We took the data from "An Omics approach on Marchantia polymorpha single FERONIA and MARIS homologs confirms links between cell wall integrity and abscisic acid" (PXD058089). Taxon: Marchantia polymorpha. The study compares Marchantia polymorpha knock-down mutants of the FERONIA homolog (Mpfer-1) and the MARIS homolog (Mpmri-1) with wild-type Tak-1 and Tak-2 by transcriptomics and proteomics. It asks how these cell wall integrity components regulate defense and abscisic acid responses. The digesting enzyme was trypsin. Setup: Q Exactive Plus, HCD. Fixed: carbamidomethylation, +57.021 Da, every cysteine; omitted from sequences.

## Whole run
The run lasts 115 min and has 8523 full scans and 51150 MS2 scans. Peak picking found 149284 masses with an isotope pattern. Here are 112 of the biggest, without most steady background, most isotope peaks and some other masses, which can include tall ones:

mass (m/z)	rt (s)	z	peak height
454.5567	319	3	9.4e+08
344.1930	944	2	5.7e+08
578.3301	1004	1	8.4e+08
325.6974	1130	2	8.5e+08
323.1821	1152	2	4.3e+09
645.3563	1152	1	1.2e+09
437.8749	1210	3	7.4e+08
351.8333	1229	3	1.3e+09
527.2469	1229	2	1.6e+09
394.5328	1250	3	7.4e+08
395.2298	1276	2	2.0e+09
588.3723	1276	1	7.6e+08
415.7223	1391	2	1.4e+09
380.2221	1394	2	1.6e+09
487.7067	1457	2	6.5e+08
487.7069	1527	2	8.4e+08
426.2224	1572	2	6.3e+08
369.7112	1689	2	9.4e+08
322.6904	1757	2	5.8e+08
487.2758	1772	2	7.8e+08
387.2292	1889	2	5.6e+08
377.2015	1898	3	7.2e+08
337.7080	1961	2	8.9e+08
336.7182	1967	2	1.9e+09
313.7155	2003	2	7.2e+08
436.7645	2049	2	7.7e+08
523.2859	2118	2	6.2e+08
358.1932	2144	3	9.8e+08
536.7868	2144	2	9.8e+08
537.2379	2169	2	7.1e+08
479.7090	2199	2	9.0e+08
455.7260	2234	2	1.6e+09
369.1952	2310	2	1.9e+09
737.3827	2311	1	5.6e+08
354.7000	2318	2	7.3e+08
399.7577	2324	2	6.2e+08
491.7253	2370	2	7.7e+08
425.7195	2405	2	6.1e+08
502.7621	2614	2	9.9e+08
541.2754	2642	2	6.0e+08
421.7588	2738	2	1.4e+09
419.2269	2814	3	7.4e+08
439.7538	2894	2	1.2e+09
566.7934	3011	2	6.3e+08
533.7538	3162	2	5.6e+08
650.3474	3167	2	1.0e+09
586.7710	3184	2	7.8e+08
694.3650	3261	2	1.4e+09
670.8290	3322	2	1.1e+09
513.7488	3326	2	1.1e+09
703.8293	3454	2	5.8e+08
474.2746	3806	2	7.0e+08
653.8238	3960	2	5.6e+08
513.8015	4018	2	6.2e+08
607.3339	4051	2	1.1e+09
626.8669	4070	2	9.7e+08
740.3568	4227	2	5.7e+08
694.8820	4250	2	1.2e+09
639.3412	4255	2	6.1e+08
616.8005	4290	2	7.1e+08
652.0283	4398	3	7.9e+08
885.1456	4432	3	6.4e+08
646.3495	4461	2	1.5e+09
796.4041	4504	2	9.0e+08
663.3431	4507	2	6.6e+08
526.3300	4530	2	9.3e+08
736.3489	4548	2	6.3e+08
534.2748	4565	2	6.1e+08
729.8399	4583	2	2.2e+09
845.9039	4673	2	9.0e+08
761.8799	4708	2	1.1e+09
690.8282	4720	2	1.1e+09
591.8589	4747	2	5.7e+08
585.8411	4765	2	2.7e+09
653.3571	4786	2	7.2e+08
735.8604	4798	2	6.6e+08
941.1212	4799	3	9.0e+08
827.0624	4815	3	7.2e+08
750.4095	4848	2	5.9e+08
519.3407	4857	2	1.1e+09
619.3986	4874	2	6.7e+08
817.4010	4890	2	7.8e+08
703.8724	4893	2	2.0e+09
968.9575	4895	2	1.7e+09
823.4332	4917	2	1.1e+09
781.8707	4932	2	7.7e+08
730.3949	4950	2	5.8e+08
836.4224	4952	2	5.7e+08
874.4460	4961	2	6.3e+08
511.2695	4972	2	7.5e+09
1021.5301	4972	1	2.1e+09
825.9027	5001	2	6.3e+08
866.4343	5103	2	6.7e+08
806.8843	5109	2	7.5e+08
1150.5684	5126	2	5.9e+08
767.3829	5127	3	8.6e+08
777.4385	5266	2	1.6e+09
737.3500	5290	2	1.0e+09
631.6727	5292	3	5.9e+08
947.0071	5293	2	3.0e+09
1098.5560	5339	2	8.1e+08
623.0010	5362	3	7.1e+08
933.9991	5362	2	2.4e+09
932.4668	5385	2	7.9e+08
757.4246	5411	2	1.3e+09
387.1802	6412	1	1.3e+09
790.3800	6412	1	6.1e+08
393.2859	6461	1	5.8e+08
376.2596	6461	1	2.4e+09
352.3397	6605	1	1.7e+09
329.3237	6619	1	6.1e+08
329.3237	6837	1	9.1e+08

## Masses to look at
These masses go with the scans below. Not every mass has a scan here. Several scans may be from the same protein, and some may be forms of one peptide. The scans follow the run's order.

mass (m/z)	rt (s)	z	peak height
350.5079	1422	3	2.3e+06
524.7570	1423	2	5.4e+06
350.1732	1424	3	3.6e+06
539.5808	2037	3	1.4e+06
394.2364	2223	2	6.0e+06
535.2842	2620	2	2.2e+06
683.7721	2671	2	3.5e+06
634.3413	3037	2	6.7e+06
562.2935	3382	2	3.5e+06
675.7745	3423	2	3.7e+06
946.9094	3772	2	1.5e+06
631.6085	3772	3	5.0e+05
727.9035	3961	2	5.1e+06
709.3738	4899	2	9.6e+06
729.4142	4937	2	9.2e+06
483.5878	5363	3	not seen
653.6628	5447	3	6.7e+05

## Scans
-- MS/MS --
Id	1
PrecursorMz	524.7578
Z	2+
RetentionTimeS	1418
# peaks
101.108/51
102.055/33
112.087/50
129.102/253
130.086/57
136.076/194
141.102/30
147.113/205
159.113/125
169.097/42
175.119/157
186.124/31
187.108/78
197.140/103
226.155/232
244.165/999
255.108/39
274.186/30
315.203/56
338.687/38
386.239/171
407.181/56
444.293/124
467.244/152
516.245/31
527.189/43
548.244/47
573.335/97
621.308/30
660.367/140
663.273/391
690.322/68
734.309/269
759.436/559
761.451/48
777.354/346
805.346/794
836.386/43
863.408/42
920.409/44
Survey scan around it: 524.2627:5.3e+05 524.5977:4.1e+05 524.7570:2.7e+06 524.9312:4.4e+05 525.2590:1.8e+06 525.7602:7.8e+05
Matched peaks: {"Imm-K": 101.108, "Imm-E": 102.055, "Imm-R-NH3": 112.087, "y1-H2O": 129.102, "y1-NH3": 130.086, "int AP-CO": 141.102, "y1": 147.113, "int AP": 169.097, "y2-H2O": 226.155, "y2": 244.165, "b2-NH3": 255.108, "y3": 315.203, "y4": 386.239, "y8^2+": 467.244, "precursor-NH3^2+": 516.245, "b4": 548.244, "b5": 663.273, "b6": 734.309, "a7": 777.354, "b7": 805.346}
ID: DREFDAAPK (confidence 0.99)
Source protein: C2H2-type domain-containing protein (AXG93_638s1280, A0A176W536)

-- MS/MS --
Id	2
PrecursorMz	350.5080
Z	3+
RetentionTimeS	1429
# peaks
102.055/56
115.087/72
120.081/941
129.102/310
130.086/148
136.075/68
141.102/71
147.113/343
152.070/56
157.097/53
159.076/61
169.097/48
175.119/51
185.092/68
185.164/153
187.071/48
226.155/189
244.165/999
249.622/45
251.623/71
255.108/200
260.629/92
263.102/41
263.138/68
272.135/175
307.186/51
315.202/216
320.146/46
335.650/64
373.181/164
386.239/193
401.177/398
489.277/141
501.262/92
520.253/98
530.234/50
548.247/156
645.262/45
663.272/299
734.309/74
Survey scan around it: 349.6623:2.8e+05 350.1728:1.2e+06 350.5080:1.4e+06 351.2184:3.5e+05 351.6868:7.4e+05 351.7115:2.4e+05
Matched peaks: {"Imm-E": 102.055, "Imm-F": 120.081, "y1-H2O": 129.102, "y1-NH3": 130.086, "int AP-CO": 141.102, "y1": 147.113, "int DA-CO": 159.076, "int AP": 169.097, "int DA": 187.071, "y2-H2O": 226.155, "y2": 244.165, "b2-NH3": 255.108, "int FD": 263.102, "b2": 272.135, "y3": 315.202, "a3": 373.181, "y4": 386.239, "b3": 401.177, "y5": 501.262, "a4": 520.253, "b4-H2O": 530.234, "b4": 548.247, "b5-H2O": 645.262, "b5": 663.272, "b6": 734.309}
ID: DREFDAAPK isolated at M+1 (confidence 0.99)
Source protein: C2H2-type domain-containing protein (AXG93_638s1280, A0A176W536)

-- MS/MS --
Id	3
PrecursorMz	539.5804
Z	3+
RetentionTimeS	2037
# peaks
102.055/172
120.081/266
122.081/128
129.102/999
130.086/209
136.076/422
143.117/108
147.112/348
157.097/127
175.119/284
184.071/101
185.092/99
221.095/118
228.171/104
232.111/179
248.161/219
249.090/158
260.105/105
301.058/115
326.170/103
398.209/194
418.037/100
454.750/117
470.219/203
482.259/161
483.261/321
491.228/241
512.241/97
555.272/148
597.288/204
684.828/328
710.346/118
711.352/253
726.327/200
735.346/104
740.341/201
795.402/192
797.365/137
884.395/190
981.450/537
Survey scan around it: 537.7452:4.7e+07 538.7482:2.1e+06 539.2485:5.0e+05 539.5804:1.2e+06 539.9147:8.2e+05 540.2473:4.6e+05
Matched peaks: {"Imm-E": 102.055, "Imm-F": 120.081, "y1-H2O": 129.102, "y1-NH3": 130.086, "y1": 147.112, "b2-CH4SO": 185.092, "a2": 221.095, "int VK": 228.171, "int CV-CO": 232.111, "y2": 248.161, "b2": 249.090, "int CV": 260.105, "y4": 482.259, "y9^2+": 491.228, "y10^2+": 555.272, "y5": 597.288, "y12^2+": 684.828, "y6": 726.327, "y13^2+": 735.346, "y7": 797.365, "y8": 884.395, "y9": 981.450}
ID: M[Oxidation]TCVKPSAEDSFTK (confidence 0.99)
Source protein: Carbohydrate kinase PfkB domain-containing protein (AXG93_392s1070, A0A176WQ64)

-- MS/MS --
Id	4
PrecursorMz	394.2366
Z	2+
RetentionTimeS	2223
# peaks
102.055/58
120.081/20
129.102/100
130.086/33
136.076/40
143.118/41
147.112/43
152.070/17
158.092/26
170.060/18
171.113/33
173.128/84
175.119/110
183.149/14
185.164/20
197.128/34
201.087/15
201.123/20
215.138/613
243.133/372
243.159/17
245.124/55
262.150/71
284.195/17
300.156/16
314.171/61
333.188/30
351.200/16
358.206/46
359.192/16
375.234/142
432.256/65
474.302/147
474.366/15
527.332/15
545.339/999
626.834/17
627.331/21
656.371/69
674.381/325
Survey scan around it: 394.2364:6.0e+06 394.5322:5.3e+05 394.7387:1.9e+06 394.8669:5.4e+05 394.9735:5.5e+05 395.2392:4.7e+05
Matched peaks: {"Imm-E": 102.055, "int AV-CO": 143.118, "y1-NH3": 158.092, "int AV": 171.113, "int LS-CO": 173.128, "y1": 175.119, "int EA": 201.087, "int LS": 201.123, "a2": 215.138, "b2": 243.133, "y2-NH3": 245.124, "y2": 262.150, "int AVL": 284.195, "int EAV": 300.156, "b3": 314.171, "y3-NH3": 358.206, "y3": 375.234, "y4": 474.302, "y5-H2O": 527.332, "y5": 545.339, "y6-H2O": 656.371, "y6": 674.381}
ID: LEAVLSR (confidence 0.65) or LEAVISR (confidence 0.35)
Source protein: C2H2-type domain-containing protein (AXG93_638s1280, A0A176W536)

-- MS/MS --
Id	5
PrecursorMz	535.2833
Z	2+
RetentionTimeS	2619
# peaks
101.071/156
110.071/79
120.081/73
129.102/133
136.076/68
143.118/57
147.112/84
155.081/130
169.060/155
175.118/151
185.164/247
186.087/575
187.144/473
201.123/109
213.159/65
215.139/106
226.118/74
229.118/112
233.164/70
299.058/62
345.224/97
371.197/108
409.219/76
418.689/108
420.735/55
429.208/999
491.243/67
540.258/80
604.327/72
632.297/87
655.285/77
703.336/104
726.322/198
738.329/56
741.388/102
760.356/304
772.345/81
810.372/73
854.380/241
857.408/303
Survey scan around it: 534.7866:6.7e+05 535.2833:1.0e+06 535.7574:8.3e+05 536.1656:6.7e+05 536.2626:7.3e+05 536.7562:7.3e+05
Matched peaks: {"y1": 175.118, "a2": 185.164, "int GAG": 186.087, "b2": 213.159, "int PGA": 226.118, "y3": 345.224, "y9^2+": 429.208, "y6": 632.297, "y7": 703.336, "y8": 760.356, "y9": 857.408}
ID: VIPGAGDDIGR (confidence 0.99)
Source protein: C2H2-type domain-containing protein (AXG93_638s1280, A0A176W536)

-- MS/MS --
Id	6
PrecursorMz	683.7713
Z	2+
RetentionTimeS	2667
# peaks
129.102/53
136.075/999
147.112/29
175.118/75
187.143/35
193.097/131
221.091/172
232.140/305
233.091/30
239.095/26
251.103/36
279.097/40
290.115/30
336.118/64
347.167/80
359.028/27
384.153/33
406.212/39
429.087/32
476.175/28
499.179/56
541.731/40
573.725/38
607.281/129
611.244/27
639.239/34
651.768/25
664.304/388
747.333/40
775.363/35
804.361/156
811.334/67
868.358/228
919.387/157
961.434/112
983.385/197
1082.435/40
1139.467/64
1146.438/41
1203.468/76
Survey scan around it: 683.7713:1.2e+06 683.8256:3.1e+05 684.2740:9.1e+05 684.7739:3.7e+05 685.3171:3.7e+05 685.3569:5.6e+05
Matched peaks: {"Imm-Y": 136.075, "y1": 175.118, "a2": 193.097, "b2": 221.091, "y2": 232.140, "int YD-CO": 251.103, "int YD": 279.097, "int GYD": 336.118, "y3": 347.167, "b3": 384.153, "b4": 499.179, "y10-CH4SO^2+": 541.731, "y10^2+": 573.725, "y5": 607.281, "b6-CH4SO": 639.239, "precursor-CH4SO^2+": 651.768, "y6": 664.304, "y8-CH4SO": 804.361, "y7": 811.334, "y8": 868.358, "y9-CH4SO": 919.387, "y9": 983.385, "y11-CH4SO": 1139.467, "y10": 1146.438, "y11": 1203.468}
ID: YGYDGM[Oxidation]GPYDGR (confidence 0.99)
Source protein: C2H2-type domain-containing protein (AXG93_638s1280, A0A176W536)

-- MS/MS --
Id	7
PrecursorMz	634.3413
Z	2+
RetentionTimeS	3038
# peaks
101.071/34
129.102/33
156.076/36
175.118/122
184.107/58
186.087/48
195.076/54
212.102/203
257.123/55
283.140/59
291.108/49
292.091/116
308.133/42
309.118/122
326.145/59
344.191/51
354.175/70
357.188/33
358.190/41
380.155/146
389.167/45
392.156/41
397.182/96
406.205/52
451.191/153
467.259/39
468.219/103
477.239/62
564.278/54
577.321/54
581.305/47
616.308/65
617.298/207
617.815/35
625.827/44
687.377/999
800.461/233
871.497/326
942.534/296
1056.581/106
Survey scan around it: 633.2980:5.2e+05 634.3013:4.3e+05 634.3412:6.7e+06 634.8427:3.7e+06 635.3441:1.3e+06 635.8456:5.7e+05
Matched peaks: {"y1": 175.118, "a2": 184.107, "int NA": 186.087, "b2-NH3": 195.076, "b2": 212.102, "int NAA": 257.123, "int PNA": 283.140, "b3-H2O": 308.133, "b3-NH3": 309.118, "b3": 326.145, "y7^2+": 344.191, "int PNAA": 354.175, "b4-NH3": 380.155, "b4": 397.182, "y4": 406.205, "b5-NH3": 451.191, "int PNAAL": 467.259, "b5": 468.219, "y5": 477.239, "b6-NH3": 564.278, "y12^2+": 577.321, "b6": 581.305, "precursor-NH3^2+": 625.827, "y7": 687.377, "y8": 800.461, "y9": 871.497, "y10": 942.534, "y11": 1056.581}
ID: NPNAALPLAGSSR (confidence 0.99)
Source protein: C2H2-type domain-containing protein (AXG93_638s1280, A0A176W536)

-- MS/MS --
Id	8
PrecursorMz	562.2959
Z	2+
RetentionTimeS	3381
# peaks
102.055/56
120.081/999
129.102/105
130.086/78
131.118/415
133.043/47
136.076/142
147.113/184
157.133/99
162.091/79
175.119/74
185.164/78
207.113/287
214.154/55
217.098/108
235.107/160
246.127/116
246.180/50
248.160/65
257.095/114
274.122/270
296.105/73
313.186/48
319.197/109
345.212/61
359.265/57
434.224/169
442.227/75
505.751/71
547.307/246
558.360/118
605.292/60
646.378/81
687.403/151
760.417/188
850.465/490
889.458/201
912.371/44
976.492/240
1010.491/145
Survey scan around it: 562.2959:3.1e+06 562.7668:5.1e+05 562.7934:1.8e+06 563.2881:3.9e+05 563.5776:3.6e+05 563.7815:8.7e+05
Matched peaks: {"Imm-E": 102.055, "y1-H2O": 129.102, "y1-NH3": 130.086, "Imm-C(cam)": 133.043, "Imm-Y": 136.076, "y1": 147.113, "a2": 246.127, "y2": 246.180, "b2": 274.122, "int AQL": 313.186, "y3": 359.265, "int EAQL": 442.227, "y8^2+": 505.751, "y5": 558.360, "y6": 687.403, "y7": 850.465, "y8": 1010.491}
ID: LCYEAQLVK (confidence 0.99)
Source protein: RING-type E3 ubiquitin transferase (Mp_6g01260, A0AAF6BMB9)
Further peaks fit a co-eluting peptide: FSENVLDATK (2+), giving b2 235.107, y2 248.160, y3 319.197, y4 434.224, y5 547.307, y6 646.378, y7 760.417, y8 889.458, y9 976.492

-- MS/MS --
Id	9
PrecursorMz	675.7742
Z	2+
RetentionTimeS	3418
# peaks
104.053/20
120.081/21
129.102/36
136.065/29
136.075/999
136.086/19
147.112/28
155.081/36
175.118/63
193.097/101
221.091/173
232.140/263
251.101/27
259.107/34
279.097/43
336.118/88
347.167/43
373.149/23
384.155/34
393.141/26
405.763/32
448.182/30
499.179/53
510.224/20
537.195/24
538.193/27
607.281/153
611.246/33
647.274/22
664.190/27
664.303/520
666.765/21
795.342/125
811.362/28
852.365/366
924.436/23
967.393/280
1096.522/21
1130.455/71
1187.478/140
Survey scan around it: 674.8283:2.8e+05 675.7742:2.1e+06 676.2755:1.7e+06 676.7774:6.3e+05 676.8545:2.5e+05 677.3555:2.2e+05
Relative to scan 6, the neutral mass is about 15.99 Da lighter. Recurring here: scan 6's b2, b3, b4, y1, y2, y3, y5 and y6. Moved by the same mass: that scan's y7 to 795.342, y8 to 852.365, y9 to 967.393, y10 to 1130.455, y11 to 1187.478.
Matched peaks: {"Imm-M": 104.053, "Imm-Y": 136.075, "int GP": 155.081, "y1": 175.118, "a2": 193.097, "b2": 221.091, "y2": 232.140, "int YD-CO": 251.101, "int YD": 279.097, "int GYD": 336.118, "y3": 347.167, "b3": 384.155, "int GYDG": 393.141, "b4": 499.179, "y4": 510.224, "b5-H2O": 538.193, "y5": 607.281, "y6-NH3": 647.274, "y6": 664.303, "precursor-H2O^2+": 666.765, "y7": 795.342, "y8": 852.365, "y9": 967.393, "y10": 1130.455, "y11": 1187.478}
ID: YGYDGMGPYDGR (confidence 0.99)
Source protein: C2H2-type domain-containing protein (AXG93_638s1280, A0A176W536)

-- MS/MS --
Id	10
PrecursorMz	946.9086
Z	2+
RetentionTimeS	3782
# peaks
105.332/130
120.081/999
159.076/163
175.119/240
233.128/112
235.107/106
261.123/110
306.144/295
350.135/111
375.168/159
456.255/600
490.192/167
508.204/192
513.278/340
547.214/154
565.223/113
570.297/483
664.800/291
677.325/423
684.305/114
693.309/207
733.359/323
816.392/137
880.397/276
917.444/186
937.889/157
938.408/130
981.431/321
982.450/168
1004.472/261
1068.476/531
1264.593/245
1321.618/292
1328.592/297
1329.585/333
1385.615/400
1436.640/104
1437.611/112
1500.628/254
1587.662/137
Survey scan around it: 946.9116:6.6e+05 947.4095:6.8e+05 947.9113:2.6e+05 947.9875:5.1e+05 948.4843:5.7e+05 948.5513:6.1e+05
Matched peaks: {"Imm-F": 120.081, "b2": 159.076, "y1": 175.119, "int PY-CO": 233.128, "int FS": 235.107, "int PY": 261.123, "b3": 306.144, "int FSD": 350.135, "b4-H2O": 375.168, "y4": 456.255, "b5-H2O": 490.192, "b5": 508.204, "y5": 513.278, "b6-H2O": 547.214, "b6": 565.223, "y6": 570.297, "y12^2+": 664.800, "y13-H2O^2+": 684.305, "y13^2+": 693.309, "y7": 733.359, "y8-CH4SO": 816.392, "y8": 880.397, "y9-CH4SO": 917.444, "y10-CH4SO": 1004.472, "y10": 1068.476, "y12-CH4SO": 1264.593, "y13-CH4SO": 1321.618, "y12": 1328.592, "y12 isotope": 1329.585, "y13": 1385.615, "y14-CH4SO": 1436.640, "y14": 1500.628, "y15": 1587.662}
ID: TGFSDGPYSTM[Oxidation]YGGPPSR (confidence 0.99)
Source protein: C2H2-type domain-containing protein (AXG93_638s1280, A0A176W536)

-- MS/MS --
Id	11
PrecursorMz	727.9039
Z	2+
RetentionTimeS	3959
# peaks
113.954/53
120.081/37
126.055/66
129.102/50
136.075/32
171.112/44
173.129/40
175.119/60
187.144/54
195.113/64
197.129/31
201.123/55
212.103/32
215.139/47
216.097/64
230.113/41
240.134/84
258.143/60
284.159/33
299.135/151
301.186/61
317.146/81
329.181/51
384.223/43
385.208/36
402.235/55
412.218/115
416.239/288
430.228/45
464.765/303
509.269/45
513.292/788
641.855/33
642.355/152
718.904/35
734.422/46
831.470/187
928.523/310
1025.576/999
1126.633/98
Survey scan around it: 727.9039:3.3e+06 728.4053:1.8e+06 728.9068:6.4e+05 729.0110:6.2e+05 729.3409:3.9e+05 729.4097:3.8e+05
Matched peaks: {"Imm-Y": 136.075, "a2": 173.129, "y1": 175.119, "int PP": 195.113, "b2": 201.123, "int GAT-H2O": 212.103, "int SGA": 216.097, "int GAT": 230.113, "b3-H2O": 240.134, "b3": 258.143, "a4": 301.186, "int SGAT": 317.146, "b4": 329.181, "a5": 402.235, "b5-H2O": 412.218, "y7^2+": 416.239, "b5": 430.228, "y8^2+": 464.765, "b6-H2O": 509.269, "y9^2+": 513.292, "precursor-H2O^2+": 718.904, "y6": 734.422, "y7": 831.470, "y8": 928.523, "y9": 1025.576, "y10": 1126.633}
ID: LSGATPPPPYVISR (confidence 0.99)
Source protein: Uncharacterized protein (AXG93_1783s1210, A0A176VDJ6)

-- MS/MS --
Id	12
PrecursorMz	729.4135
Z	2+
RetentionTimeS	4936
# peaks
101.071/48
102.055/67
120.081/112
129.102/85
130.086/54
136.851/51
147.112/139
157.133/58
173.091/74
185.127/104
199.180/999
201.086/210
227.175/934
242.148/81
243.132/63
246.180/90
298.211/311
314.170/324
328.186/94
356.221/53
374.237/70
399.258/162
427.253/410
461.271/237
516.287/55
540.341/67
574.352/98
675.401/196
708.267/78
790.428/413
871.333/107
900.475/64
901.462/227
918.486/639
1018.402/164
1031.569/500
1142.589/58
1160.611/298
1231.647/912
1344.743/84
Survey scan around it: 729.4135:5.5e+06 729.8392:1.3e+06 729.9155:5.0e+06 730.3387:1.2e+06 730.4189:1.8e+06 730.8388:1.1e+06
Matched peaks: {"Imm-Q": 101.071, "Imm-E": 102.055, "y1-H2O": 129.102, "y1-NH3": 130.086, "y1": 147.112, "int LA-CO": 157.133, "int AE-CO": 173.091, "int LA": 185.127, "a2": 199.180, "int AE": 201.086, "b2": 227.175, "int IQ": 242.148, "int EI": 243.132, "y2": 246.180, "b3": 298.211, "int LAE": 314.170, "y3": 374.237, "a4": 399.258, "b4": 427.253, "y4": 461.271, "y9^2+": 516.287, "b5": 540.341, "y5": 574.352, "y6": 675.401, "y7": 790.428, "y8-H2O": 900.475, "y8-NH3": 901.462, "y8": 918.486, "y9": 1031.569, "y10": 1160.611, "y11": 1231.647, "y12": 1344.743}
ID: ILAEIQDTLSQVK (confidence 0.99)
Source protein: RING-type E3 ubiquitin transferase (Mp_6g01260, A0AAF6BMB9)

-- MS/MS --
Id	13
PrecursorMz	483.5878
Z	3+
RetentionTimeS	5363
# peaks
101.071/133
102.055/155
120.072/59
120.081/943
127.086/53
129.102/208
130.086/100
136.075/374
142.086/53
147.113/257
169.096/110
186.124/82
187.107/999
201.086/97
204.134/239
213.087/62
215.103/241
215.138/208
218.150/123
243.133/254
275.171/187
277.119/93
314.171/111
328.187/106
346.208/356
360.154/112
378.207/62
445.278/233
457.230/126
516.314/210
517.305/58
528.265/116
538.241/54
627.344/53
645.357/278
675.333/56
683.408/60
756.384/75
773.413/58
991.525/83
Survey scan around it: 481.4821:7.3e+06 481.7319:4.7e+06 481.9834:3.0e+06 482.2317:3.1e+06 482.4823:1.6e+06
Matched peaks: {"Imm-Q": 101.071, "Imm-E": 102.055, "Imm-F": 120.081, "y1-H2O": 129.102, "y1-NH3": 130.086, "y1": 147.113, "y2-H2O": 186.124, "a2": 187.107, "int EA": 201.086, "y2": 204.134, "b2": 215.103, "int IE-CO": 215.138, "int IE": 243.133, "y3": 275.171, "int IEA": 314.171, "b3": 328.187, "y4": 346.208, "y8-H2O^2+": 378.207, "y5": 445.278, "b4": 457.230, "y6": 516.314, "b5": 528.265, "y7-H2O": 627.344, "y7": 645.357, "b6": 675.333, "y8-NH3": 756.384, "y8": 773.413, "y10": 991.525}
ID: DVIEAFQEAVAAGK isolated at M+1 (confidence 0.99)
Source protein: Serine/threonine-protein kinase BSK1-like TPR repeats domain-containing protein (MARPO_0028s0042, A0A2R6X9G3)

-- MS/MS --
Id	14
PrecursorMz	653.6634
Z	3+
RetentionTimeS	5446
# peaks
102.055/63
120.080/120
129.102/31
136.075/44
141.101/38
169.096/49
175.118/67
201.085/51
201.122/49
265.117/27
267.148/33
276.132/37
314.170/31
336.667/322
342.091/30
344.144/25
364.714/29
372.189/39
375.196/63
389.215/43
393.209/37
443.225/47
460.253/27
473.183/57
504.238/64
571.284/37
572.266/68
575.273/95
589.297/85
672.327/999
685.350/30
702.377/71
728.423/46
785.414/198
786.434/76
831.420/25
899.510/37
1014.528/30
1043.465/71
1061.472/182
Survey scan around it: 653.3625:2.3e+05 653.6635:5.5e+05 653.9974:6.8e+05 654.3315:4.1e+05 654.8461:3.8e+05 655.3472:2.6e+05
Matched peaks: {"Imm-E": 102.055, "Imm-F": 120.080, "int PA-CO": 141.101, "int PA": 169.096, "y1": 175.118, "int AE": 201.085, "b2": 276.132, "int IAE": 314.170, "y6^2+": 336.667, "int DDI": 344.144, "b3-NH3": 372.189, "y3": 375.196, "b3": 389.215, "y7^2+": 393.209, "b4-NH3": 443.225, "b4": 460.253, "int LEDD": 473.183, "y4": 504.238, "b5-H2O": 571.284, "b5-NH3": 572.266, "y5": 575.273, "b5": 589.297, "y6": 672.327, "b6-NH3": 685.350, "b6": 702.377, "y7": 785.414, "b7": 831.420, "b9-H2O": 1043.465, "b9": 1061.472}
ID: QFIAELEDDILPAEAER (confidence 0.99)
Source protein: C2H2-type domain-containing protein (AXG93_638s1280, A0A176W536)

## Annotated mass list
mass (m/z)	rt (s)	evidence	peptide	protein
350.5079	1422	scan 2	DREFDAAPK isolated at M+1	C2H2-type domain-containing protein (A0A176W536)
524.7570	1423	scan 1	DREFDAAPK	C2H2-type domain-containing protein (A0A176W536)
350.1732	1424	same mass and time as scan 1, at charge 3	DREFDAAPK	C2H2-type domain-containing protein (A0A176W536)
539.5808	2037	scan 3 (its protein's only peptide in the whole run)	M[Oxidation]TCVKPSAEDSFTK	Carbohydrate kinase PfkB domain-containing protein (A0A176WQ64) (rests on one peptide)
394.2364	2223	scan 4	LEAVLSR (I or L uncertain)	C2H2-type domain-containing protein (A0A176W536)
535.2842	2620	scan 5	VIPGAGDDIGR	C2H2-type domain-containing protein (A0A176W536)
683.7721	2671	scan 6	YGYDGM[Oxidation]GPYDGR	C2H2-type domain-containing protein (A0A176W536)
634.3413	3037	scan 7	NPNAALPLAGSSR	C2H2-type domain-containing protein (A0A176W536)
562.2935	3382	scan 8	LCYEAQLVK	RING-type E3 ubiquitin transferase (A0AAF6BMB9)
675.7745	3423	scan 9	YGYDGMGPYDGR	C2H2-type domain-containing protein (A0A176W536)
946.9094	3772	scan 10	TGFSDGPYSTM[Oxidation]YGGPPSR	C2H2-type domain-containing protein (A0A176W536)
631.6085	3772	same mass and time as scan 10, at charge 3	TGFSDGPYSTM[Oxidation]YGGPPSR	C2H2-type domain-containing protein (A0A176W536)
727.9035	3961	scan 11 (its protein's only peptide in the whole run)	LSGATPPPPYVISR	Uncharacterized protein (A0A176VDJ6) (rests on one peptide)
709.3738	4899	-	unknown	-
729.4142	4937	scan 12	ILAEIQDTLSQVK	RING-type E3 ubiquitin transferase (A0AAF6BMB9)
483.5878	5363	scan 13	DVIEAFQEAVAAGK isolated at M+1	Serine/threonine-protein kinase BSK1-like TPR repeats domain-containing protein (A0A2R6X9G3)
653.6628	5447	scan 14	QFIAELEDDILPAEAER	C2H2-type domain-containing protein (A0A176W536)

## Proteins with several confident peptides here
- Scans 1, 2, 4, 5, 6, 7, 9, 10 and 14: 7 peptides of C2H2-type domain-containing protein (AXG93_638s1280, A0A176W536). These scans cover residues 130-140, 317-328, 367-384, 393-409, 445-451, 512-520 and 793-805 of its 1017 residues.
- Scans 8 and 12: 2 peptides of RING-type E3 ubiquitin transferase (Mp_6g01260, A0AAF6BMB9). These scans cover residues 107-119 and 549-557 of its 1027 residues.